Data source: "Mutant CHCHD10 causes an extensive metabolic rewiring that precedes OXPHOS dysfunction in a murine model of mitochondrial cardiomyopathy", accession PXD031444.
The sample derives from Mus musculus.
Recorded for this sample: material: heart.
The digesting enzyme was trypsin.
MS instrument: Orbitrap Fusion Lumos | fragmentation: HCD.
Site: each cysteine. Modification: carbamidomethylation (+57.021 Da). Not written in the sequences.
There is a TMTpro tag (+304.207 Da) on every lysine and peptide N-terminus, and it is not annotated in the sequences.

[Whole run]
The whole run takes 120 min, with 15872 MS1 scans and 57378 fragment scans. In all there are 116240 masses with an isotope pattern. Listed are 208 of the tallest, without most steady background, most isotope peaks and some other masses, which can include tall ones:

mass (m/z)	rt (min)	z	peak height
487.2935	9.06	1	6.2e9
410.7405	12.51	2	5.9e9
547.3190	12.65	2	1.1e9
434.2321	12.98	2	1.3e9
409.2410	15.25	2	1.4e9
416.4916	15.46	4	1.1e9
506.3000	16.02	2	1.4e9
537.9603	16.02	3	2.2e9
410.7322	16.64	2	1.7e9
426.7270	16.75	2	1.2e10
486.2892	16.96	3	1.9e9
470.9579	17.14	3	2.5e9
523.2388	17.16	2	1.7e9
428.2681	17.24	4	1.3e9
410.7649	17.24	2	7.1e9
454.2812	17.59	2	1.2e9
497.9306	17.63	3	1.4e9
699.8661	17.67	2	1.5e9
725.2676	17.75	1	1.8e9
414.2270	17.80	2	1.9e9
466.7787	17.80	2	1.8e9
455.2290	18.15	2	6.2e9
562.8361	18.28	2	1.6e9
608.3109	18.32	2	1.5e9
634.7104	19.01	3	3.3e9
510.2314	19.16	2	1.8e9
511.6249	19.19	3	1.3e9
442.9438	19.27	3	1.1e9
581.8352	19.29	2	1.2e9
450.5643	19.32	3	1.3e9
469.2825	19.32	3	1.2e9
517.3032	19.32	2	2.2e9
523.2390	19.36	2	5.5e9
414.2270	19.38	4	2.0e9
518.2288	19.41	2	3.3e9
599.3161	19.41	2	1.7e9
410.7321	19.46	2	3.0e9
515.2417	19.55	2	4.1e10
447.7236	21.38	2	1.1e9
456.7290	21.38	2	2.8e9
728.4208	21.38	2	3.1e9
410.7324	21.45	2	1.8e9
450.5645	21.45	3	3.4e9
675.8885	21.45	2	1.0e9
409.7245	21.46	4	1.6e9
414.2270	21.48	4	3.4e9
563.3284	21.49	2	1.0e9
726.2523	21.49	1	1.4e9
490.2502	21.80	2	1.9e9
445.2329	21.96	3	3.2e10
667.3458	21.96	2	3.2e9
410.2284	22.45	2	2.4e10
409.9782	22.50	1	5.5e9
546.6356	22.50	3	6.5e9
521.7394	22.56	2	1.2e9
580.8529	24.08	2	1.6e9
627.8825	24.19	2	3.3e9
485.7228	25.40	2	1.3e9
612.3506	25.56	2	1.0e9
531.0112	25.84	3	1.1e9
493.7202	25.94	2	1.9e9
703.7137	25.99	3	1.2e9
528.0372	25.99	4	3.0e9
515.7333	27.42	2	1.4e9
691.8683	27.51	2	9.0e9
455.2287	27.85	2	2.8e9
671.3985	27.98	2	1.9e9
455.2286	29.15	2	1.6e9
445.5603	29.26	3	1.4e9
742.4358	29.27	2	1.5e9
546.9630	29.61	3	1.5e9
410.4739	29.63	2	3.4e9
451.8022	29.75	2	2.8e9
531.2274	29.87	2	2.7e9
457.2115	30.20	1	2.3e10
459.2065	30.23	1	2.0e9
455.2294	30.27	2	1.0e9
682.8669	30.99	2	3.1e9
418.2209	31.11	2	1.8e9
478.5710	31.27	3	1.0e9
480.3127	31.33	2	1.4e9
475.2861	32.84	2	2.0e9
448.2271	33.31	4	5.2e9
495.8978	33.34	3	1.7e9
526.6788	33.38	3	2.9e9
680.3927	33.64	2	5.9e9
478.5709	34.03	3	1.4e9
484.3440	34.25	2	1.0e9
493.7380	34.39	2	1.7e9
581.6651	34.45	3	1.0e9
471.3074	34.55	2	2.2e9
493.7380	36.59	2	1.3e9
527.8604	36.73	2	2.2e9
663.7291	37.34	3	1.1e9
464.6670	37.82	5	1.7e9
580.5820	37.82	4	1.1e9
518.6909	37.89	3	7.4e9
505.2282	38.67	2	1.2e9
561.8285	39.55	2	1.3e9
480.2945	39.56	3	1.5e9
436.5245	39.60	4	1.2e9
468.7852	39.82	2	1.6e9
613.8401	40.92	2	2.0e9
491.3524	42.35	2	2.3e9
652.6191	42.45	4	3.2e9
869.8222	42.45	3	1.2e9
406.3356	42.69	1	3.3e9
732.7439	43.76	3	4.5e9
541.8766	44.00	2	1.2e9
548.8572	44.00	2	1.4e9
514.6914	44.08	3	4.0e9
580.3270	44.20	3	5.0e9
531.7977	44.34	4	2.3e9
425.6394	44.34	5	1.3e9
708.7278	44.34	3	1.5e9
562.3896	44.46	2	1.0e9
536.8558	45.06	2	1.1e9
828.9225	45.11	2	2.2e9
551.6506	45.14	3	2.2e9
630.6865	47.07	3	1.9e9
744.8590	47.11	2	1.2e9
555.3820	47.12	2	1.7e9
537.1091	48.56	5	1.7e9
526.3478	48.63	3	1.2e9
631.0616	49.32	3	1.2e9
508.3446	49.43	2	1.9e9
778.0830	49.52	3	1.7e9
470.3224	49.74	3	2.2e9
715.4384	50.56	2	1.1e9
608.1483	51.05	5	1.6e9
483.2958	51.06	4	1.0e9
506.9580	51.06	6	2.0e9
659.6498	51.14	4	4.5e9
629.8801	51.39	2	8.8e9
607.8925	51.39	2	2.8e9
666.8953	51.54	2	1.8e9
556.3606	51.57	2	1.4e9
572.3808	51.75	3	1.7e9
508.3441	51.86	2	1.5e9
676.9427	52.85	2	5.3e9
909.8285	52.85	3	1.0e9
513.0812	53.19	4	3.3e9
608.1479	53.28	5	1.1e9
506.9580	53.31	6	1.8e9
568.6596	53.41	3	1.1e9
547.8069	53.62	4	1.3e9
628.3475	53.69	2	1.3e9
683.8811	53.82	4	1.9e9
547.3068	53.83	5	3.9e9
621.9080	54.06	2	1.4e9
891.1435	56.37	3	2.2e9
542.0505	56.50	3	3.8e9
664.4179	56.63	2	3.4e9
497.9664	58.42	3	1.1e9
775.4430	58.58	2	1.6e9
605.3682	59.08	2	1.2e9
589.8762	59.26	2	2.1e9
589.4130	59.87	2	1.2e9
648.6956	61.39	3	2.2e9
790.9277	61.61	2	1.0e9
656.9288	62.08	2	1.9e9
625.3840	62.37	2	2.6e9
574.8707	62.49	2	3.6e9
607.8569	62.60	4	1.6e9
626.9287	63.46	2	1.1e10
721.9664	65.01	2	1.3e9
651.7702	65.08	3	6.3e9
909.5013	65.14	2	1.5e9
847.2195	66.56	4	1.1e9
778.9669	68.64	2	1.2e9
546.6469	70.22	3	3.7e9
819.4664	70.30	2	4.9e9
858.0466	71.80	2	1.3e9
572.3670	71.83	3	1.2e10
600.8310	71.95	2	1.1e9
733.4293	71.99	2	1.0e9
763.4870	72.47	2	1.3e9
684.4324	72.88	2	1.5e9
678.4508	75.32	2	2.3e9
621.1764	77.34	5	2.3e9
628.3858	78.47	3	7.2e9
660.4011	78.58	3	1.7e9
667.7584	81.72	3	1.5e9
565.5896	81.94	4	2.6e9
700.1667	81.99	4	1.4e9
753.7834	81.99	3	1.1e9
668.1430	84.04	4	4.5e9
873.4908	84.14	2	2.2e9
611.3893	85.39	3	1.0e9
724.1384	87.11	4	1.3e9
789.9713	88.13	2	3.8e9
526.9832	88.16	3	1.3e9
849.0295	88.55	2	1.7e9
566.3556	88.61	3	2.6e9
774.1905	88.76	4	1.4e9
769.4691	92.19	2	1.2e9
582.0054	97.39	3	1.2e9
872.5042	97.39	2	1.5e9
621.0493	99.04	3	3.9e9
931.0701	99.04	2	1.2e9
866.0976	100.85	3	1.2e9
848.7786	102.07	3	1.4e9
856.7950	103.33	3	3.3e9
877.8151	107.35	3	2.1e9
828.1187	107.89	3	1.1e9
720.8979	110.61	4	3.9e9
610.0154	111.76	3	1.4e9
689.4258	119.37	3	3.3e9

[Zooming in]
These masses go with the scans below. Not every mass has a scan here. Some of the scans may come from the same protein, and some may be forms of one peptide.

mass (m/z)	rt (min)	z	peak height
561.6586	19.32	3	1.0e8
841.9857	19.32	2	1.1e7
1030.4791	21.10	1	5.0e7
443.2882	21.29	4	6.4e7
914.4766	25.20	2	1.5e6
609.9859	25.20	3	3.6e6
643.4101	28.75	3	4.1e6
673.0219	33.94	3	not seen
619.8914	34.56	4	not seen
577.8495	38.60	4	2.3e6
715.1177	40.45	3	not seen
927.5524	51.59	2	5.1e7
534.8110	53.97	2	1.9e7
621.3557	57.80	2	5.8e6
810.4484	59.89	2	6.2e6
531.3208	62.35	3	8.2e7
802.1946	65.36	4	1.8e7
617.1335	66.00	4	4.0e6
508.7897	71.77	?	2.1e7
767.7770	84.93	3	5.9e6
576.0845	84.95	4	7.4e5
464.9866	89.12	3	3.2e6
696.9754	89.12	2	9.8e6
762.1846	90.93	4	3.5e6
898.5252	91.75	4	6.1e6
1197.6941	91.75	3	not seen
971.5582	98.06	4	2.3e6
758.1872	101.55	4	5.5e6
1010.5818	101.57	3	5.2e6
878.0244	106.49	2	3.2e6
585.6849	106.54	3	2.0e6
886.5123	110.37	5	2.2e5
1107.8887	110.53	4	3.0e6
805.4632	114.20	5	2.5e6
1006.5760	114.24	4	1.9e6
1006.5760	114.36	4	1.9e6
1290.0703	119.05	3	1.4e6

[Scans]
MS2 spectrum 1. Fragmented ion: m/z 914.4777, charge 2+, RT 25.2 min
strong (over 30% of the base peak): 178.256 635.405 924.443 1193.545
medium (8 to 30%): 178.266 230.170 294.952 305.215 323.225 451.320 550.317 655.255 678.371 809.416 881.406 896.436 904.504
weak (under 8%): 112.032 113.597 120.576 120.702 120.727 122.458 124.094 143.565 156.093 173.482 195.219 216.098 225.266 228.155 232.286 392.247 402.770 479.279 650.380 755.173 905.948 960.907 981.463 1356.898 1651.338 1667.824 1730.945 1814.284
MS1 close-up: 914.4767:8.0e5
First choice: SSAQMDGPDPSK [almost certain, 99%]
Protein: Nicotinamide/nicotinic acid mononucleotide adenylyltransferase 3 (Nmnat3, Q99JR6)
Matched peaks:
intact tag: 305.215
b1: 392.247
y1: 451.320
b2: 479.279
b3: 550.317
y3: 635.405
a4: 650.380
b4: 678.371
b5: 809.416
y6: 904.504
b6: 924.443
b7: 981.463
b9: 1193.545

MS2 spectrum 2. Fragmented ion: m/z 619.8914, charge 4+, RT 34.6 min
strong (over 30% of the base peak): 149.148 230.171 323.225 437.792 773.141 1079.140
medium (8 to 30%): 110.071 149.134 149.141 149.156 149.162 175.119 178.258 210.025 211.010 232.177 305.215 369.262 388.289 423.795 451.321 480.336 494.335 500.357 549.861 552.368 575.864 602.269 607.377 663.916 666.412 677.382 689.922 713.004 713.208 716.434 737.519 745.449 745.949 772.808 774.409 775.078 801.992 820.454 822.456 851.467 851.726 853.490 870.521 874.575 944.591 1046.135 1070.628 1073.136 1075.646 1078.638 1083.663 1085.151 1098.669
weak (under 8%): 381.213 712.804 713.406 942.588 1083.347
First choice: KHIYIDKNTK [almost certain, 99%]
Protein: Succinate--CoA ligase [ADP/GDP-forming] subunit alpha, mitochondrial (Suclg1, Q9WUM5)
Matched peaks:
immonium H: 110.071
intact tag: 305.215
b1(2+): 369.262
b2(2+): 437.792
y1: 451.321
b3(2+): 494.335
y4(2+): 549.861
y2: 552.368
b4(2+): 575.864
y5(2+): 607.377
y6(2+): 663.916
y3: 666.412
b6(2+): 689.922
b1: 737.519
y7(2+): 745.449
y7(2+)+i: 745.949
y8(2+): 801.992
y9(2+): 870.521
b2: 874.575

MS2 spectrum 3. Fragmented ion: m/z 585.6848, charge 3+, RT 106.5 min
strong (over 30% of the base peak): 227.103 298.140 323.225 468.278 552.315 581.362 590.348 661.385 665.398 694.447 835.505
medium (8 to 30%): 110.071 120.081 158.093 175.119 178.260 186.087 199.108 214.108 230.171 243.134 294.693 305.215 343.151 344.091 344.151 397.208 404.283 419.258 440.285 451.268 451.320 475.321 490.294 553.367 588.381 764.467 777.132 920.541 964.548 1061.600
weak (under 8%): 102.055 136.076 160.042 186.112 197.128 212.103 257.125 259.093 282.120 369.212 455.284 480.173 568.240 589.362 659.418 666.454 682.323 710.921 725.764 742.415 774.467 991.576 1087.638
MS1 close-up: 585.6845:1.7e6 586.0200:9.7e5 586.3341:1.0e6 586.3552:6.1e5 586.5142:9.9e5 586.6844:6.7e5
First choice: YLLPEAVITYIR [almost certain, 99%]
Protein: Nicotinamide/nicotinic acid mononucleotide adenylyltransferase 3 (Nmnat3, Q99JR6)
Matched peaks:
immonium E: 102.055
immonium Y: 136.076
y1-17: 158.093
y1: 175.119
int. PE-28: 199.108
int. PE: 227.103
int. PEA: 298.140
intact tag: 305.215
int. PEAV: 397.208
a1: 440.285
y3: 451.268
b1: 468.278
y4: 552.315
a2: 553.367
b2: 581.362
y5: 665.398
a3: 666.454
b3: 694.447
y6: 764.467
y7: 835.505
b5: 920.541
y8: 964.548
b6: 991.576
y9: 1061.600

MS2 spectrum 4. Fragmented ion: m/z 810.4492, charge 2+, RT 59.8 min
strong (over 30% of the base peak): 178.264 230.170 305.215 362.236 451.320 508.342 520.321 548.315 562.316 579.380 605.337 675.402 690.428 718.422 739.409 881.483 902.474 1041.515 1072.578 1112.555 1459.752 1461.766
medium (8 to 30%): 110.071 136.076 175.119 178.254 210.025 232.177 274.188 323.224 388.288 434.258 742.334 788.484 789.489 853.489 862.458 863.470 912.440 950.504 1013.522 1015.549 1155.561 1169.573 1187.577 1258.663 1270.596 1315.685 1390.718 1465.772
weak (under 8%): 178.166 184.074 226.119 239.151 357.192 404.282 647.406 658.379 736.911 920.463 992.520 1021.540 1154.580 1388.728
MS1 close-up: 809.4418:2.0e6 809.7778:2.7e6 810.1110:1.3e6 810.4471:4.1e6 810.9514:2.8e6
First choice: GWGLYCAGK [almost certain, 99%]
Protein: Sepiapterin reductase (Spr, Q64105)
Matched peaks:
immonium Y: 136.076
intact tag: 305.215
int. WGL: 357.192
b1: 362.236
y1: 451.320
y2: 508.342
a2: 520.321
b2: 548.315
y3: 579.380
b3: 605.337
a4: 690.428
b4: 718.422
y4: 739.409
a5: 853.489
b5-18: 863.470
b5: 881.483
y5: 902.474
a6: 1013.522
y6: 1015.549
b6: 1041.515
y7: 1072.578
b7: 1112.555
b8: 1169.573
y8: 1258.663

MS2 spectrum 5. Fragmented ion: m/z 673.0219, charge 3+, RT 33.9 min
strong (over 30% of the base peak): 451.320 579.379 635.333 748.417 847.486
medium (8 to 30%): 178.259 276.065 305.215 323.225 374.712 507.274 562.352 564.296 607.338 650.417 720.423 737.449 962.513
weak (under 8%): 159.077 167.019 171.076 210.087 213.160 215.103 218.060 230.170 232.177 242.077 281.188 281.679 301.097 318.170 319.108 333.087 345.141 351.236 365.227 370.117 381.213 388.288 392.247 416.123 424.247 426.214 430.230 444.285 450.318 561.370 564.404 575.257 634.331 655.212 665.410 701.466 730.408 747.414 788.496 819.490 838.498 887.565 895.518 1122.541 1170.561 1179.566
First choice: SDGALVDCGTSAQK [almost certain, 99%]
Protein: Sepiapterin reductase (Spr, Q64105)
Matched peaks:
int. GT: 159.077
int. LV: 213.160
int. VD: 215.103
int. CG: 218.060
int. DC: 276.065
y2-17(2+): 281.679
int. CGT-18: 301.097
intact tag: 305.215
int. CGT: 319.108
int. DCG: 333.087
b1: 392.247
y1: 451.320
b2: 507.274
y2-18: 561.370
y2-17: 562.352
b3: 564.296
y2: 579.379
a4: 607.338
b4: 635.333
y3: 650.417
y4-17: 720.423
b5-18: 730.408
y4: 737.449
b5: 748.417
a6: 819.490
y5: 838.498
b6: 847.486
y6: 895.518
b7: 962.513
b8: 1122.541
b9: 1179.566

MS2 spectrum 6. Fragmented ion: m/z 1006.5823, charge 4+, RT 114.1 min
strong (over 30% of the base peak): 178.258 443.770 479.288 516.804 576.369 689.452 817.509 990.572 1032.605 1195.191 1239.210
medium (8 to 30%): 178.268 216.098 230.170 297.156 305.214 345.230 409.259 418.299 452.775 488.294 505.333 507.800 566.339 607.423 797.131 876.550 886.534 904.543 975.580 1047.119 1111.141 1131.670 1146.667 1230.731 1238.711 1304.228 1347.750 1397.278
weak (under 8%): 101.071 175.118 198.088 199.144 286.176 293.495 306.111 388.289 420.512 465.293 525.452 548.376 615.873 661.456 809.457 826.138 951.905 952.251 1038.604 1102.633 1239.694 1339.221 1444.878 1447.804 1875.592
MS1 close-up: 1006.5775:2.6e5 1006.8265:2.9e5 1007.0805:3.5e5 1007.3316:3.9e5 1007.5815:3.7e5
First choice: ISALQSAGVVVSMSPAQLGTTIYKEFEKR [highly likely, 90%]
Protein: Succinate--CoA ligase [ADP/GDP-forming] subunit alpha, mitochondrial (Suclg1, Q9WUM5)
Matched peaks:
immonium Q: 101.071
y1: 175.118
int. QS-18: 198.088
int. VV: 199.144
int. QS: 216.098
int. VVS: 286.176
int. PAQ: 297.156
intact tag: 305.214
int. SMS: 306.111
b1: 418.299
b2: 505.333
a3: 548.376
b3: 576.369
y2: 607.423
a4: 661.456
b4: 689.452
y15(3+): 797.131
b5: 817.509
y16(3+): 826.138
a6: 876.550
b6-18: 886.534
b6: 904.543
b7: 975.580
y11(2+): 990.572
b8: 1032.605
y12-17(2+): 1038.604
y12(2+): 1047.119
y13-17(2+): 1102.633
y13(2+): 1111.141
b9: 1131.670
y14(2+): 1146.667
y15(2+): 1195.191
b10: 1230.731
y16(2+): 1238.711
y16(2+)+i: 1239.210
y17(2+): 1304.228
y18-17(2+): 1339.221
y18(2+): 1347.750
y19(2+): 1397.278
y6: 1444.878

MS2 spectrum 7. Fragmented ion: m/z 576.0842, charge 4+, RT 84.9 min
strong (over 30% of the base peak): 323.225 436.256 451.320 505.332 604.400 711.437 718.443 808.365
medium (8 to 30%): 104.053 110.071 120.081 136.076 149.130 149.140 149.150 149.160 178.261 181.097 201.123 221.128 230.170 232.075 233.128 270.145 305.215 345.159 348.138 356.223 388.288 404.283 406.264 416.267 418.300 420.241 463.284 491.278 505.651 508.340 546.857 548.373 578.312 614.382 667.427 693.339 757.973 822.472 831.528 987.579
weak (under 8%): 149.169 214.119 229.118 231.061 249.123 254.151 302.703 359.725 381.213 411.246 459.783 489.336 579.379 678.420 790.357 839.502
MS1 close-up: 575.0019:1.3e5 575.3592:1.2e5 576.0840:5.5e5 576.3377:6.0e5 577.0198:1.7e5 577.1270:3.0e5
First choice: TVVNISSLCALQPYK [almost certain, 99%]
Protein: Sepiapterin reductase (Spr, Q64105)
Matched peaks:
immonium Y: 136.076
intact tag: 305.215
int. LCA: 345.159
y3(2+): 356.223
b1: 406.264
y1: 451.320
b2: 505.332
b3: 604.400
y2: 614.382
y3: 711.437
b4: 718.443
y4-17: 822.472
b5: 831.528
y4: 839.502
b7-18: 987.579

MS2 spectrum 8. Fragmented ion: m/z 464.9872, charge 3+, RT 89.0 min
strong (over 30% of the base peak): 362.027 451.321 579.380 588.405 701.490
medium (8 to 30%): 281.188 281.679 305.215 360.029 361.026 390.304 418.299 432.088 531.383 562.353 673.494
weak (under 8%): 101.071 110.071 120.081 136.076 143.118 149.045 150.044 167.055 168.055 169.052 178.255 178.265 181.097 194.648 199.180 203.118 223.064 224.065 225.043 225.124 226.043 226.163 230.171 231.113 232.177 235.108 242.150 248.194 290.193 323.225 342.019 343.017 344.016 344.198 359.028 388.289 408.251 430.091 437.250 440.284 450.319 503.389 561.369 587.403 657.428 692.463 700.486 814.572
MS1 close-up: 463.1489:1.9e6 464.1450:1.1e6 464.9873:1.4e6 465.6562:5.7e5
First choice: LLGLLQK [highly likely, 95%]
Protein: Sepiapterin reductase (Spr, Q64105)
Matched peaks:
immonium Q: 101.071
y1(2+): 226.163
int. LQ: 242.150
y2-17(2+): 281.679
y2(2+): 290.193
intact tag: 305.215
a1: 390.304
b1: 418.299
y1: 451.321
a2: 503.389
b2: 531.383
y2-18: 561.369
y2-17: 562.353
y2: 579.380
b3: 588.405
a4: 673.494
y3: 692.463
b4: 701.490
b5: 814.572

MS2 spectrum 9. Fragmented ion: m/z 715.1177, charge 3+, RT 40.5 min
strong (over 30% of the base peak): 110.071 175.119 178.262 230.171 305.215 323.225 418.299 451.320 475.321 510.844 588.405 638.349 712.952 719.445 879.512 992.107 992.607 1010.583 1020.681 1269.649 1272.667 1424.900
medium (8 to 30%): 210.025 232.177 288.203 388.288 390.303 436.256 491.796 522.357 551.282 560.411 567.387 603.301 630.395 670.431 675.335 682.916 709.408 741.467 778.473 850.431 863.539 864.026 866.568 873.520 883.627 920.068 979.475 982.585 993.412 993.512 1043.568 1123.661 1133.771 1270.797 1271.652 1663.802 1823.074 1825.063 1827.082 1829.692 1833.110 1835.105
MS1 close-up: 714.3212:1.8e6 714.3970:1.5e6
First choice: IGIMPGHIHKK [almost certain, 99%]
Protein: Succinate--CoA ligase [ADP/GDP-forming] subunit alpha, mitochondrial (Suclg1, Q9WUM5)
Matched peaks:
immonium H: 110.071
intact tag: 305.215
a1: 390.303
b1: 418.299
y1: 451.320
b2: 475.321
y3(2+): 510.844
a3: 560.411
y4(2+): 567.387
b3: 588.405
y7(2+): 712.952
b4: 719.445
y8(2+): 778.473
b6: 873.520
y2: 883.627
a7: 982.585
b7: 1010.583
y3: 1020.681
b8: 1123.661
y4: 1133.771
y7: 1424.900
Likely interfering peptide: MDGIEEK (2+), giving b2 551.282, y3 709.408, b5 850.431, y5 879.512, b6 979.475

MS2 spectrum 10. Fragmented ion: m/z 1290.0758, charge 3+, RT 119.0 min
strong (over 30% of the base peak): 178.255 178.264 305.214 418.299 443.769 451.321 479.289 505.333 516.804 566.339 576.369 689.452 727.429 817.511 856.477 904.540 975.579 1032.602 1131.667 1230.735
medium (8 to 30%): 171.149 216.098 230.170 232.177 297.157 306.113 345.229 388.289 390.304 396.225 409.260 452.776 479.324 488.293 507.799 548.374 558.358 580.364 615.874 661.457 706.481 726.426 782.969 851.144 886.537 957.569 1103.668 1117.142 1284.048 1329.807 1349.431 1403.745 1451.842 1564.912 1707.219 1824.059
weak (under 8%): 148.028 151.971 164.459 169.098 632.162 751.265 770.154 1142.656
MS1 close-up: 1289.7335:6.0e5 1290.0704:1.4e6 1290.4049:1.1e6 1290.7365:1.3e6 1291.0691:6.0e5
First choice: ISALQSAGVVVSMSPAQLGTTIYKEFEK as its M+1 isotope [highly likely, 90%]
Protein: Succinate--CoA ligase [ADP/GDP-forming] subunit alpha, mitochondrial (Suclg1, Q9WUM5)
Matched peaks:
int. PA: 169.098
int. QS: 216.098
int. PAQ: 297.157
intact tag: 305.214
int. SMS: 306.113
a1: 390.304
b1: 418.299
y1: 451.321
b2: 505.333
a3: 548.374
b3-18: 558.358
b3: 576.369
y2: 580.364
a4: 661.457
b4: 689.452
y6(2+): 726.426
y3: 727.429
y7(2+): 782.969
b5: 817.511
y4: 856.477
b6-18: 886.537
b6: 904.540
b7-18: 957.569
b7: 975.579
b8: 1032.602
y14(2+): 1117.142
b9: 1131.667
b10: 1230.735
precursor-17(3+): 1284.048
b11: 1329.807
y6: 1451.842
y7: 1564.912

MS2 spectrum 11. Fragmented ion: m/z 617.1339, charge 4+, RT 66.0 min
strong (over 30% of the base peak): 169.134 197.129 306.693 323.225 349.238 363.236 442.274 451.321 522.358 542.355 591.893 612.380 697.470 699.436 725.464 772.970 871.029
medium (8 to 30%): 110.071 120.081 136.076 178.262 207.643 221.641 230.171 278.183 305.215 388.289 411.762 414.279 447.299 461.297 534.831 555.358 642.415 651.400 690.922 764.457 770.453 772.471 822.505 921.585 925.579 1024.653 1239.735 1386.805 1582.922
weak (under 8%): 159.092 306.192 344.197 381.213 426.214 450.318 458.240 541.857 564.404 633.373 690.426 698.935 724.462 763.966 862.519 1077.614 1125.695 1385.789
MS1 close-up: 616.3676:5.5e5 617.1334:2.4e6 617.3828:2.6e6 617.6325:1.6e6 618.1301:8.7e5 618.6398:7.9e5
First choice: HLGLPVFNTVKEAK [almost certain, 99%]
Protein: Succinate--CoA ligase [ADP/GDP-forming] subunit alpha, mitochondrial (Suclg1, Q9WUM5)
Matched peaks:
immonium H: 110.071
immonium F: 120.081
int. PV-28: 169.134
int. PV: 197.129
b1(2+): 221.641
b2(2+): 278.183
intact tag: 305.215
b3(2+): 306.693
int. PVF: 344.197
b4(2+): 363.236
b5(2+): 411.762
a1: 414.279
b1: 442.274
y1: 451.321
int. PVFN: 458.240
b6(2+): 461.297
y2: 522.358
b7(2+): 534.831
y4(2+): 542.355
b2: 555.358
y5(2+): 591.893
b3: 612.380
b9-18(2+): 633.373
y6(2+): 642.415
y3: 651.400
y7-18(2+): 690.426
y7-17(2+): 690.922
a4: 697.470
y7(2+): 699.436
b4: 725.464
y8-18(2+): 763.966
y8-17(2+): 764.457
y8(2+): 772.970
precursor(3+): 822.505
y10-17(2+): 862.519
y10(2+): 871.029
b6: 921.585

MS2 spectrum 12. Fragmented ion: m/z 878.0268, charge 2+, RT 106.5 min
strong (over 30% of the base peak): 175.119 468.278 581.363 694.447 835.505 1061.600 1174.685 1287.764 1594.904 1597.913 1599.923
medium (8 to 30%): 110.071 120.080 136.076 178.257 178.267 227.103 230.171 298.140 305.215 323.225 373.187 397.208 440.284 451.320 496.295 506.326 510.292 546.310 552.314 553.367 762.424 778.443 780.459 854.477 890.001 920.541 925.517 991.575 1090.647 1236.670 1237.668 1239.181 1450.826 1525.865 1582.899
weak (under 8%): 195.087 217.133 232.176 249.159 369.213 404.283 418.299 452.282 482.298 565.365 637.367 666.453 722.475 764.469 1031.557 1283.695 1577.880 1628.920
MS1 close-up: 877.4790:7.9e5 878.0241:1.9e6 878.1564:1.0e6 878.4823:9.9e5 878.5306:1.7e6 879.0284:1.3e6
Same neutral mass as scan 3, in a different charge state and at about the same time. Recurring here: scan 3's b3, b5, b6, y1, y4, y6, y7 and y9.
First choice: YLLPEAVITYIR [almost certain, 99%]
Protein: Nicotinamide/nicotinic acid mononucleotide adenylyltransferase 3 (Nmnat3, Q99JR6)
Matched peaks:
immonium Y: 136.076
y1: 175.119
int. PE: 227.103
int. PEA: 298.140
intact tag: 305.215
int. PEAV: 397.208
a1: 440.284
b1: 468.278
int. PEAVI: 510.292
y4: 552.314
a2: 553.367
b2: 581.363
a3: 666.453
b3: 694.447
y6: 764.469
y7: 835.505
b5: 920.541
b6: 991.575
y9: 1061.600
b7: 1090.647
y10: 1174.685
y11: 1287.764

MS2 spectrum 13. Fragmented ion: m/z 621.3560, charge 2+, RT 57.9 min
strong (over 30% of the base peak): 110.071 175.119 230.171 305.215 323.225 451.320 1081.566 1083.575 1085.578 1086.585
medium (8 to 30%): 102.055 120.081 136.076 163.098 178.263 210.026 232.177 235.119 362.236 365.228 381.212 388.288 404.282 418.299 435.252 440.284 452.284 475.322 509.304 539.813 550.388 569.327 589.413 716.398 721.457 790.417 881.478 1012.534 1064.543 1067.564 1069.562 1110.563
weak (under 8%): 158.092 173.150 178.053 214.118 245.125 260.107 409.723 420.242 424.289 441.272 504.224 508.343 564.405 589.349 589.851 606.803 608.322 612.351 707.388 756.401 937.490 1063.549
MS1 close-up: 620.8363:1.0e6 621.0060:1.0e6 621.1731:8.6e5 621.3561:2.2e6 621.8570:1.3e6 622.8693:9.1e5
First choice: FGLVCVSR [highly likely, 90%]
Protein: Nicotinamide/nicotinic acid mononucleotide adenylyltransferase 3 (Nmnat3, Q99JR6)
Matched peaks:
immonium F: 120.081
y1-17: 158.092
y1: 175.119
y2-17: 245.125
intact tag: 305.215
a1: 424.289
b1: 452.284
y4-17: 504.224
b2: 509.304
precursor-18(2+): 612.351
b4: 721.457
y7: 790.417

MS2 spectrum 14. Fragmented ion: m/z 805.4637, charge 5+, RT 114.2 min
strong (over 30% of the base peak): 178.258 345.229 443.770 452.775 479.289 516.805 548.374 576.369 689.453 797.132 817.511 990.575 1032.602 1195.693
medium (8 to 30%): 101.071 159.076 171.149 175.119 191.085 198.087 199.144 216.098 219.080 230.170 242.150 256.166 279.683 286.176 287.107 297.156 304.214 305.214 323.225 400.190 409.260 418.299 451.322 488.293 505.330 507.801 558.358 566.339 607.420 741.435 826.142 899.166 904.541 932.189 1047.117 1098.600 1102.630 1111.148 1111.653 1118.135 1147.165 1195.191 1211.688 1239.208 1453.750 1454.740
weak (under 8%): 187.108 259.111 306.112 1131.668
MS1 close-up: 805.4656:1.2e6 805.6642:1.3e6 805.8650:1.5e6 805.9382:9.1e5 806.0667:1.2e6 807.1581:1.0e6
The same neutral mass as scan 6, at another charge and at about the same time. Shared peaks include that scan's y1, y2, y11(2+), y12(2+), y13(2+), y15(2+), y15(3+) and y16(3+).
First choice: ISALQSAGVVVSMSPAQLGTTIYKEFEKR [almost certain, 99%]
Protein: Succinate--CoA ligase [ADP/GDP-forming] subunit alpha, mitochondrial (Suclg1, Q9WUM5)
Matched peaks:
immonium Q: 101.071
int. SA: 159.076
int. VV-28: 171.149
y1: 175.119
int. VS: 187.108
int. SM-28: 191.085
int. QS-18: 198.087
int. VV: 199.144
int. QS: 216.098
int. SM: 219.080
int. LQ: 242.150
int. GVV: 256.166
int. VVS: 286.176
int. PAQ: 297.156
y2(2+): 304.214
intact tag: 305.214
int. SMS: 306.112
b1: 418.299
b2: 505.330
a3: 548.374
b3-18: 558.358
b3: 576.369
y2: 607.420
b4: 689.453
y15(3+): 797.132
b5: 817.511
y16(3+): 826.142
b6: 904.541
y11(2+): 990.575
b8: 1032.602
y12(2+): 1047.117
y13-17(2+): 1102.630
y13(2+): 1111.148
y13(2+)+i: 1111.653
b9: 1131.668
y15(2+): 1195.191
y15(2+)+i: 1195.693

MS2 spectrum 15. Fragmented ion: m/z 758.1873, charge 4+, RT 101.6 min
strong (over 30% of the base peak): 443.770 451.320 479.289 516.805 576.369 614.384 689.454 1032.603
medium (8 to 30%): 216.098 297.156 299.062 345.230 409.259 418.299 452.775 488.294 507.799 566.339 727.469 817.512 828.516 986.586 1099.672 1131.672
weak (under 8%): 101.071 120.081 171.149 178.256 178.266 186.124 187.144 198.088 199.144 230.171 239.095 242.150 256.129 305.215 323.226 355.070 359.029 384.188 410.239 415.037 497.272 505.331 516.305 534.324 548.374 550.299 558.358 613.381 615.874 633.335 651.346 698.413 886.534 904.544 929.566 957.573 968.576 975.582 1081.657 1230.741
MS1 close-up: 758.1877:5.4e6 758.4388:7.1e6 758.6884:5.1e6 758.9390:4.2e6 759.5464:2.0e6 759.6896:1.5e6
Compared with scan 14, the neutral mass is about 993.56 Da lighter. Shared peaks include that scan's b1, b2, b3, b4, b5, b6, b8 and b9. Moved by the same mass, divided by the ion's charge: scan 14's y15(2+) to 698.413 (y10(2+) here).
First choice: ISALQSAGVVVSMSPAQLGTTIYK [almost certain, 99%]
Protein: Succinate--CoA ligase [ADP/GDP-forming] subunit alpha, mitochondrial (Suclg1, Q9WUM5)
Matched peaks:
immonium Q: 101.071
int. VV-28: 171.149
int. QS-18: 198.088
int. VV: 199.144
int. QS: 216.098
int. LQ: 242.150
int. SPA: 256.129
int. PAQ: 297.156
intact tag: 305.215
int. SPAQ: 384.188
int. PAQL: 410.239
b1: 418.299
y1: 451.320
b2: 505.331
a3: 548.374
b3-18: 558.358
b3: 576.369
y2: 614.384
b4: 689.454
y10(2+): 698.413
y3: 727.469
b5: 817.512
y4: 828.516
b6-18: 886.534
b6: 904.544
y5: 929.566
b7-18: 957.573
y6-18: 968.576
b7: 975.582
y6: 986.586
b8: 1032.603
y7-18: 1081.657
y7: 1099.672
b9: 1131.672
b10: 1230.741

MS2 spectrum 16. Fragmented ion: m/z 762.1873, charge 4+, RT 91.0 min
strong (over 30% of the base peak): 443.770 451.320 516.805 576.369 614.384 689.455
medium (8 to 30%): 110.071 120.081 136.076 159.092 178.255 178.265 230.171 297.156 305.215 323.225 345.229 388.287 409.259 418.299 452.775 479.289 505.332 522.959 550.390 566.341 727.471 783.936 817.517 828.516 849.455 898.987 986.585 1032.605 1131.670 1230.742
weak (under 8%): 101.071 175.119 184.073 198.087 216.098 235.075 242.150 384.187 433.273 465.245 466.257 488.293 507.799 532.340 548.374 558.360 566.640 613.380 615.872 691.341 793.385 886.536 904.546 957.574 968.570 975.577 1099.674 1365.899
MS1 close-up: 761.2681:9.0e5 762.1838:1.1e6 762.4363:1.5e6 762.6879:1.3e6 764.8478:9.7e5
Compared with scan 15, the neutral mass is about 16.00 Da heavier. Shared peaks include that scan's b9, b10, y1, y2, y3, y4, y6 and y7.
First choice: ISALQSAGVVVSM[+15.9949]SPAQLGTTIYK [almost certain, 99%]
Protein: Succinate--CoA ligase [ADP/GDP-forming] subunit alpha, mitochondrial (Suclg1, Q9WUM5)
Matched peaks:
immonium Q: 101.071
immonium Y: 136.076
int. QS-18: 198.087
int. QS: 216.098
int. SM[+15.9949]: 235.075
int. LQ: 242.150
int. PAQ: 297.156
intact tag: 305.215
int. SPAQ: 384.187
b1: 418.299
y1: 451.320
b2: 505.332
a3: 548.374
b3-18: 558.360
b3: 576.369
y2: 614.384
b4: 689.455
y3: 727.471
b5: 817.517
y4: 828.516
b6-18: 886.536
b6: 904.546
b7-18: 957.574
y6-18: 968.570
b7: 975.577
y6: 986.585
b8: 1032.605
y7: 1099.674
b9: 1131.670
b10: 1230.742

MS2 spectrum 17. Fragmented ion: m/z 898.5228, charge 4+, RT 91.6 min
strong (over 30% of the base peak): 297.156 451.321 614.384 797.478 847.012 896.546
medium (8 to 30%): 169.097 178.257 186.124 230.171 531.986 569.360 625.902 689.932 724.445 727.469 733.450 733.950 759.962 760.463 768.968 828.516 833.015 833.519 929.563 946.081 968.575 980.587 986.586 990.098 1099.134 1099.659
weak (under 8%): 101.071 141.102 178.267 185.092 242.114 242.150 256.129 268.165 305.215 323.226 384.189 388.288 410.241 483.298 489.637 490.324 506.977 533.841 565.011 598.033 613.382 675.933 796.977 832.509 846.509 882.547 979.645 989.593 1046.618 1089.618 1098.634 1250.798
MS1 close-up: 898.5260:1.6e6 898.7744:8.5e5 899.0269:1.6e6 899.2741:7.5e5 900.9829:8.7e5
Against scan 15, this peptide measures about 561.34 Da heavier. Recurring here: that scan's y1, y2, y3, y4, y5 and y6. Moved by the same mass: scan 15's b1 to 979.645 (b3 here), b4 to 1250.798 (b6 here).
First choice: EKISALQSAGVVVSMSPAQLGTTIYK [almost certain, 99%]
Protein: Succinate--CoA ligase [ADP/GDP-forming] subunit alpha, mitochondrial (Suclg1, Q9WUM5)
Matched peaks:
immonium Q: 101.071
int. PA-28: 141.102
int. PA: 169.097
int. SP: 185.092
int. LQ: 242.150
int. SPA: 256.129
int. PAQ: 297.156
intact tag: 305.215
int. SPAQ: 384.189
int. PAQL: 410.241
y1: 451.321
b3(2+): 490.324
b4(2+): 533.841
b5(2+): 569.360
y2: 614.384
b6(2+): 625.902
b7(2+): 689.932
b8-18(2+): 724.445
y3: 727.469
b8(2+): 733.450
b8(2+)+i: 733.950
b9-18(2+): 759.962
b9-18(2+)+i: 760.463
b9(2+): 768.968
b10(2+): 797.478
y4: 828.516
b11(2+): 847.012
b12(2+): 896.546
y5: 929.563
b13(2+): 946.081
y6-18: 968.575
b3: 979.645
b14-18(2+): 980.587
y6: 986.586
b14(2+): 989.593
b14(2+)+i: 990.098
b16-18(2+): 1089.618
b16(2+): 1098.634
b16(2+)+i: 1099.134
b6: 1250.798

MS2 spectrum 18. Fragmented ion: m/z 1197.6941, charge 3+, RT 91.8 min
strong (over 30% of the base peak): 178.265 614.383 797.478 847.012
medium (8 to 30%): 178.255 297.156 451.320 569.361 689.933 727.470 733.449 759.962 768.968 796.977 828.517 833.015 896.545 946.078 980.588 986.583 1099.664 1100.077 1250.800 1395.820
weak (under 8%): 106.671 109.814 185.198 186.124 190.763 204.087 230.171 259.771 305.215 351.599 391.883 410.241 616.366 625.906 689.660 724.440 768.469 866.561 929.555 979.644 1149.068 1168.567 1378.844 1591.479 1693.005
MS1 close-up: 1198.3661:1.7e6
The same neutral mass as scan 17, in a different charge state and at about the same time. Recurring here: scan 17's b12(2+), b13(2+), y1, y2, y3, y4, y5 and y6.
First choice: EKISALQSAGVVVSMSPAQLGTTIYK [almost certain, 99%]
Protein: Succinate--CoA ligase [ADP/GDP-forming] subunit alpha, mitochondrial (Suclg1, Q9WUM5)
Matched peaks:
int. PAQ: 297.156
intact tag: 305.215
int. PAQL: 410.241
y1: 451.320
b5(2+): 569.361
y2: 614.383
b6(2+): 625.906
b7(2+): 689.933
b8-18(2+): 724.440
y3: 727.470
b8(2+): 733.449
b9-18(2+): 759.962
b9(2+): 768.968
b10(2+): 797.478
y4: 828.517
b11(2+): 847.012
b2: 866.561
b12(2+): 896.545
y5: 929.555
b13(2+): 946.078
b3: 979.644
b14-18(2+): 980.588
y6: 986.583
y7: 1099.664
b6: 1250.800
b7: 1378.844
y10: 1395.820
b11: 1693.005

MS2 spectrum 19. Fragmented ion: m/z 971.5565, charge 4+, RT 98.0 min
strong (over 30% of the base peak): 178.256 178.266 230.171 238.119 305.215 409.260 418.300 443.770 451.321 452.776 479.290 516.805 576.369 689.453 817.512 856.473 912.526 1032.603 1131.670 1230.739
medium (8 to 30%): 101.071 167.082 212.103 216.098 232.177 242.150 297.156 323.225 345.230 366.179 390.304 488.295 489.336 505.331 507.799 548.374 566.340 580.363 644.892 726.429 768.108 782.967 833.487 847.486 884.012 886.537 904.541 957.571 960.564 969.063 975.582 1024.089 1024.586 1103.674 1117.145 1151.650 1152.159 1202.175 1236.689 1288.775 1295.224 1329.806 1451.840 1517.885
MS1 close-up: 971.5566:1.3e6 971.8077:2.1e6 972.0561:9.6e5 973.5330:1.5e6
Relative to scan 16, this peptide measures about 837.48 Da heavier. The peaks in common include scan 16's b4, b5, b6, b7, b8, b9, b10 and y1. Shifted by that mass: scan 16's y2 to 1451.840 (y6 here).
First choice: ISALQSAGVVVSM[+15.9949]SPAQLGTTIYKEFEK [highly likely, 90%]
Protein: Succinate--CoA ligase [ADP/GDP-forming] subunit alpha, mitochondrial (Suclg1, Q9WUM5)
Matched peaks:
immonium Q: 101.071
int. QS: 216.098
int. LQ: 242.150
int. PAQ: 297.156
intact tag: 305.215
a1: 390.304
b1: 418.300
y1: 451.321
b2: 505.331
a3: 548.374
b3: 576.369
y2: 580.363
y5(2+): 644.892
b4: 689.453
y6(2+): 726.429
y7(2+): 782.967
b5: 817.512
y8(2+): 833.487
y4: 856.473
y9(2+): 884.012
b6-18: 886.537
b6: 904.541
y10(2+): 912.526
b7-18: 957.571
y11(2+): 969.063
b7: 975.582
y12-18(2+): 1024.089
y12-17(2+): 1024.586
b8: 1032.603
a9: 1103.674
y14(2+): 1117.145
b9: 1131.670
y15-18(2+): 1151.650
y15-18(2+)+i: 1152.159
b10: 1230.739
y5: 1288.775
b11: 1329.806
y6: 1451.840

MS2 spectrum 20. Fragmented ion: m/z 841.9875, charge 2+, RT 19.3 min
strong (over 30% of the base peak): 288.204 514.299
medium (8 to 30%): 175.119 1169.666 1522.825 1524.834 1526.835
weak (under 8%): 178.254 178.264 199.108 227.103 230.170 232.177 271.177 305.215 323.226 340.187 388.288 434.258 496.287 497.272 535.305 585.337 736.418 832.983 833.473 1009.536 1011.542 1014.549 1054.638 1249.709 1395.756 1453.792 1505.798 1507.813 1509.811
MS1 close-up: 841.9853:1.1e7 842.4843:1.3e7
First choice: ETSKDPELR [almost certain, 99%]
Protein: Sepiapterin reductase (Spr, Q64105)
Matched peaks:
y1: 175.119
int. PE-28: 199.108
int. PE: 227.103
y2-17: 271.177
y2: 288.204
intact tag: 305.215
int. PEL: 340.187
b1: 434.258
y4-18: 496.287
y4-17: 497.272
y4: 514.299
b2: 535.305
b5(2+): 585.337
int. TSKD: 736.418
precursor-18(2+): 832.983
precursor-17(2+): 833.473
b4: 1054.638
b5: 1169.666
y8: 1249.709
b7: 1395.756

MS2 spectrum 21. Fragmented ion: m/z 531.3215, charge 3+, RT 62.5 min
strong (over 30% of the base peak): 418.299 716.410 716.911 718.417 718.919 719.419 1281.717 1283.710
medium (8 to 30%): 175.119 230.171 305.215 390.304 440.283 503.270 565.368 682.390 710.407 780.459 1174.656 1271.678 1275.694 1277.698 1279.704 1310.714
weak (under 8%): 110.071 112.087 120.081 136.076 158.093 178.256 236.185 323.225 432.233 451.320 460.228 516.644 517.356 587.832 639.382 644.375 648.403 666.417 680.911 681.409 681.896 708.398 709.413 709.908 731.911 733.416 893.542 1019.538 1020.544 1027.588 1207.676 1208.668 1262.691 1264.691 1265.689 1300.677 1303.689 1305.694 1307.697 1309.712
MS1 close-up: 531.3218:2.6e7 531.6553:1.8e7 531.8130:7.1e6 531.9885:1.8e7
First choice: unidentified

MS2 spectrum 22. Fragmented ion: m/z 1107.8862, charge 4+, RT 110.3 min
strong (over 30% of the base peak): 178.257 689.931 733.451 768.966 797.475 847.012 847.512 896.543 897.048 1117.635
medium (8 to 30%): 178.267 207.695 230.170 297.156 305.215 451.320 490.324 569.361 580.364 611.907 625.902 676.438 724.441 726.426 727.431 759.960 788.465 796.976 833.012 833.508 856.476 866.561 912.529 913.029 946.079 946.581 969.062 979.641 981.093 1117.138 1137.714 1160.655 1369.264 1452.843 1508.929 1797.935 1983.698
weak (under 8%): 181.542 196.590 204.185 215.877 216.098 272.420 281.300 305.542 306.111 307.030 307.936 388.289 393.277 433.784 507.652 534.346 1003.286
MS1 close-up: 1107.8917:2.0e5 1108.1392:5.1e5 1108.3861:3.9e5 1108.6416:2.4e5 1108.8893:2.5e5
Compared with scan 17, this peptide measures about 837.45 Da heavier. Recurring here: that scan's b7(2+), b8(2+), b9(2+), b10(2+), b11(2+), b12(2+), b13(2+) and y1.
First choice: EKISALQSAGVVVSMSPAQLGTTIYKEFEK [almost certain, 99%]
Protein: Succinate--CoA ligase [ADP/GDP-forming] subunit alpha, mitochondrial (Suclg1, Q9WUM5)
Matched peaks:
int. QS: 216.098
int. PAQ: 297.156
intact tag: 305.215
int. SMS: 306.111
b2(2+): 433.784
y1: 451.320
b3(2+): 490.324
b5(2+): 569.361
y2: 580.364
b6(2+): 625.902
b7(2+): 689.931
b8-18(2+): 724.441
y6(2+): 726.426
y3: 727.431
b8(2+): 733.451
b9-18(2+): 759.960
b9(2+): 768.966
b10-18(2+): 788.465
b10(2+): 797.475
b11(2+): 847.012
b11(2+)+i: 847.512
y4: 856.476
b2: 866.561
b12(2+): 896.543
b12(2+)+i: 897.048
y10(2+): 912.529
y10(2+)+i: 913.029
b13(2+): 946.079
b13(2+)+i: 946.581
y11(2+): 969.062
b3: 979.641
b14-17(2+): 981.093
y14(2+): 1117.138
y14(2+)+i: 1117.635
b5: 1137.714
y15(2+): 1160.655

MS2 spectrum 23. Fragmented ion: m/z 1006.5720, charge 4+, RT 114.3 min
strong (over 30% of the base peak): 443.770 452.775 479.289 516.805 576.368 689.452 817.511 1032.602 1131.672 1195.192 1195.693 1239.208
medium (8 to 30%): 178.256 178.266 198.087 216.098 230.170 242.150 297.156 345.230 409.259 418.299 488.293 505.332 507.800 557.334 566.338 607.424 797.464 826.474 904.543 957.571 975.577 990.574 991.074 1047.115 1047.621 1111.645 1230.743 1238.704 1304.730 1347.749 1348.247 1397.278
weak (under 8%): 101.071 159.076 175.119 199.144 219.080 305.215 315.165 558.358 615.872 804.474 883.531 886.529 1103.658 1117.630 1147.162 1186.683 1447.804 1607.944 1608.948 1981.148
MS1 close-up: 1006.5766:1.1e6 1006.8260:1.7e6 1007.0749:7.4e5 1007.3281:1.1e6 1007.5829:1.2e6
The same neutral mass as scan 14, in a different charge state and at about the same time. The peaks in common include that scan's b6, b8, b9, y1, y2, y11(2+), y12(2+) and y15(2+).
First choice: ISALQSAGVVVSMSPAQLGTTIYKEFEKR [almost certain, 99%]
Protein: Succinate--CoA ligase [ADP/GDP-forming] subunit alpha, mitochondrial (Suclg1, Q9WUM5)
Matched peaks:
immonium Q: 101.071
int. SA: 159.076
y1: 175.119
int. QS-18: 198.087
int. VV: 199.144
int. QS: 216.098
int. SM: 219.080
int. LQ: 242.150
int. PAQ: 297.156
intact tag: 305.215
int. SAGV: 315.165
b1: 418.299
b2: 505.332
b3-18: 558.358
b3: 576.368
y2: 607.424
b4: 689.452
y7(2+): 804.474
b5: 817.511
y4: 883.531
b6-18: 886.529
b6: 904.543
b7-18: 957.571
b7: 975.577
y11(2+): 990.574
y11(2+)+i: 991.074
b8: 1032.602
y12(2+): 1047.115
y12(2+)+i: 1047.621
b9: 1131.672
y15-17(2+): 1186.683
y15(2+): 1195.192
y15(2+)+i: 1195.693
b10: 1230.743
y16(2+): 1238.704
y16(2+)+i: 1239.208
y18(2+): 1347.749
y18(2+)+i: 1348.247
y19(2+): 1397.278
y7: 1607.944
y7+i: 1608.948

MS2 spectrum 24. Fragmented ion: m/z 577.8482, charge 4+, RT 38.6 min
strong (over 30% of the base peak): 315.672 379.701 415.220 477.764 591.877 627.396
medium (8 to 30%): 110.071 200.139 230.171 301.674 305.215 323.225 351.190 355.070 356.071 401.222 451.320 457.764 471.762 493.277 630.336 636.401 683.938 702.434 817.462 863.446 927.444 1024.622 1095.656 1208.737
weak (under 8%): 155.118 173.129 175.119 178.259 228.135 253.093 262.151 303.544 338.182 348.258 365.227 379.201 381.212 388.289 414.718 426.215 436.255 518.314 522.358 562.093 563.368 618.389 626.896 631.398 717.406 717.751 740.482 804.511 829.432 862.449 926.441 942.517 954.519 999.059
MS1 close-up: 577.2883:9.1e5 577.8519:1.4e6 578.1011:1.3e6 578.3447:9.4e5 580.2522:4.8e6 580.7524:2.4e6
First choice: MGHAGAIIAGGKGGAK [almost certain, 99%]
Protein: Succinate--CoA ligase [ADP/GDP-forming] subunit alpha, mitochondrial (Suclg1, Q9WUM5)
Matched peaks:
immonium H: 110.071
intact tag: 305.215
b3(2+): 315.672
b4(2+): 351.190
b5(2+): 379.701
b6(2+): 415.220
b1: 436.255
y1: 451.320
b7(2+): 471.762
b2: 493.277
y2: 522.358
y6(2+): 563.368
y7(2+): 591.877
y4-18: 618.389
y8(2+): 627.396
b3: 630.336
y4: 636.401
y9(2+): 683.938
y10(2+): 740.482
y12(2+): 804.511
b6: 829.432
b7: 942.517

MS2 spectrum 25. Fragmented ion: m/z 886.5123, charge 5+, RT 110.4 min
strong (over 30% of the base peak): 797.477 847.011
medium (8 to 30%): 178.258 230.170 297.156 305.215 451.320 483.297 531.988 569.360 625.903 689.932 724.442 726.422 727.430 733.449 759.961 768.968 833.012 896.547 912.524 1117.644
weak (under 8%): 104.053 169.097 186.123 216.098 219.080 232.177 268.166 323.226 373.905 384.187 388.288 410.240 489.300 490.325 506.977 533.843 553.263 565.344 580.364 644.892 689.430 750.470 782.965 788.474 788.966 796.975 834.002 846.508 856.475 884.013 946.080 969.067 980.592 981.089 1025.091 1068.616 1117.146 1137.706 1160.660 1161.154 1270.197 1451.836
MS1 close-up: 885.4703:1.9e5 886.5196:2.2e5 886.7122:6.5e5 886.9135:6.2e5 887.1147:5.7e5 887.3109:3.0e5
Same neutral mass as scan 22, at another charge and at about the same time. Recurring here: scan 22's y2, y3, y4, y6(2+), y10(2+), y11(2+), y14(2+) and y15(2+).
First choice: EKISALQSAGVVVSMSPAQLGTTIYKEFEK [almost certain, 99%]
Protein: Succinate--CoA ligase [ADP/GDP-forming] subunit alpha, mitochondrial (Suclg1, Q9WUM5)
Matched peaks:
immonium M: 104.053
int. PA: 169.097
int. QS: 216.098
int. SM: 219.080
int. PAQ: 297.156
intact tag: 305.215
int. SPAQ: 384.187
int. PAQL: 410.240
y1: 451.320
b3(2+): 490.325
b4(2+): 533.843
b5(2+): 569.360
y2: 580.364
b6(2+): 625.903
y5(2+): 644.892
b7(2+): 689.932
b8-18(2+): 724.442
y6(2+): 726.422
y3: 727.430
b8(2+): 733.449
b9-18(2+): 759.961
b9(2+): 768.968
y7(2+): 782.965
b10-18(2+): 788.474
b10-17(2+): 788.966
b10(2+): 797.477
b11(2+): 847.011
y4: 856.475
y9(2+): 884.013
b12(2+): 896.547
y10(2+): 912.524
b13(2+): 946.080
y11(2+): 969.067
b14-18(2+): 980.592
b14-17(2+): 981.089
y13(2+): 1068.616
y14(2+): 1117.146
y14(2+)+i: 1117.644
b5: 1137.706
y15(2+): 1160.660
y15(2+)+i: 1161.154
y6: 1451.836

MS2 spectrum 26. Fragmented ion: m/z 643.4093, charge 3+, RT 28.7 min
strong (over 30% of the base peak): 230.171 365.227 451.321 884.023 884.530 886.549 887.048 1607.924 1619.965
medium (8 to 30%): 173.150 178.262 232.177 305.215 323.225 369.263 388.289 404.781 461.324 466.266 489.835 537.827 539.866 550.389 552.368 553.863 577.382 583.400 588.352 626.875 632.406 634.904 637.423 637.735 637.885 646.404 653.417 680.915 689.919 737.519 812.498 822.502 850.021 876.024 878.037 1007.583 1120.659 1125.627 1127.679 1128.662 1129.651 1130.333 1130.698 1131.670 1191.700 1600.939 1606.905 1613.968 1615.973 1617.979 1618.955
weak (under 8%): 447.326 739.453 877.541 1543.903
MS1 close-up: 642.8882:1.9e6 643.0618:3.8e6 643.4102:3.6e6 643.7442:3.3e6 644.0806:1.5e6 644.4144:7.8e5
First choice: KALGQGQSVK [almost certain, 99%]
Protein: Nicotinamide/nicotinic acid mononucleotide adenylyltransferase 3 (Nmnat3, Q99JR6)
Matched peaks:
intact tag: 305.215
b1(2+): 369.263
b2(2+): 404.781
y1: 451.321
b3(2+): 461.324
b4(2+): 489.835
y2: 550.389
b5(2+): 553.863
y3: 637.423
precursor-17(3+): 637.735
b7-17(2+): 637.885
b7(2+): 646.404
b8-18(2+): 680.915
b8(2+): 689.919
b1: 737.519
b9(2+): 739.453
y5: 822.502
y7: 1007.583
y8: 1120.659
y9: 1191.700

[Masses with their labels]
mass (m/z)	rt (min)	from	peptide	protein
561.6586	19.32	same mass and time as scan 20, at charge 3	ETSKDPELR	Spr
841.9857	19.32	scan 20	ETSKDPELR	Spr
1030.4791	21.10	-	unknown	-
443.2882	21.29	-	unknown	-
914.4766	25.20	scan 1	SSAQMDGPDPSK	Nmnat3
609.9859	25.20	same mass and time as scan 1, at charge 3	SSAQMDGPDPSK	Nmnat3
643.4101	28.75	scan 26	KALGQGQSVK	Nmnat3
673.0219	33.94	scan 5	SDGALVDCGTSAQK	Spr
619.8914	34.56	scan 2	KHIYIDKNTK	Suclg1
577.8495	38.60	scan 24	MGHAGAIIAGGKGGAK	Suclg1
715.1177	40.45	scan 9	IGIMPGHIHKK	Suclg1
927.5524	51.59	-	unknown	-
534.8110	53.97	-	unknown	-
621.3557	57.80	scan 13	FGLVCVSR	Nmnat3
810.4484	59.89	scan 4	GWGLYCAGK	Spr
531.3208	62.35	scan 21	unknown	-
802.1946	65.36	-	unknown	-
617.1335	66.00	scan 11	HLGLPVFNTVKEAK	Suclg1
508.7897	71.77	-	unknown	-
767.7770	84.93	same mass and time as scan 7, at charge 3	TVVNISSLCALQPYK	Spr
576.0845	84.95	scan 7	TVVNISSLCALQPYK	Spr
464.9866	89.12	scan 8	LLGLLQK	Spr
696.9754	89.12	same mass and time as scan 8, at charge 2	LLGLLQK	Spr
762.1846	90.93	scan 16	ISALQSAGVVVSM[+15.9949]SPAQLGTTIYK	Suclg1
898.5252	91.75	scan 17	EKISALQSAGVVVSMSPAQLGTTIYK	Suclg1
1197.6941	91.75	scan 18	EKISALQSAGVVVSMSPAQLGTTIYK	Suclg1
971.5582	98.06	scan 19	ISALQSAGVVVSM[+15.9949]SPAQLGTTIYKEFEK	Suclg1
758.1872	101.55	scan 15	ISALQSAGVVVSMSPAQLGTTIYK	Suclg1
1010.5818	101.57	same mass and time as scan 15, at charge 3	ISALQSAGVVVSMSPAQLGTTIYK	Suclg1
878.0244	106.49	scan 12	YLLPEAVITYIR	Nmnat3
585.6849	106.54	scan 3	YLLPEAVITYIR	Nmnat3
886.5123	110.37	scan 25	EKISALQSAGVVVSMSPAQLGTTIYKEFEK	Suclg1
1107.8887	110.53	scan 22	EKISALQSAGVVVSMSPAQLGTTIYKEFEK	Suclg1
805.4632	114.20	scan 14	ISALQSAGVVVSMSPAQLGTTIYKEFEKR	Suclg1
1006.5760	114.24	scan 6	ISALQSAGVVVSMSPAQLGTTIYKEFEKR	Suclg1
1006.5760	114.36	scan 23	ISALQSAGVVVSMSPAQLGTTIYKEFEKR	Suclg1
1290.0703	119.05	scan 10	ISALQSAGVVVSMSPAQLGTTIYKEFEK as its M+1 isotope	Suclg1

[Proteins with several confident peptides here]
- Scans 1, 3, 12, 13 and 26: 4 peptides of Nicotinamide/nicotinic acid mononucleotide adenylyltransferase 3 (Nmnat3, Q99JR6). These scans cover residues 107-118, 159-166 and 206-227 of its 245 residues.
- Scans 2, 6, 9, 10, 11, 14, 15, 16, 17, 18, 19, 22, 23, 24 and 25: 9 peptides of Succinate--CoA ligase [ADP/GDP-forming] subunit alpha, mitochondrial (Suclg1, Q9WUM5). These scans cover residues 48-57, 95-108, 183-193 and 297-343 of its 346 residues.
- Scans 4, 5, 7, 8 and 20: 5 peptides of Sepiapterin reductase (Spr, Q64105). These scans cover residues 152-175, 212-220 and 228-248 of its 261 residues.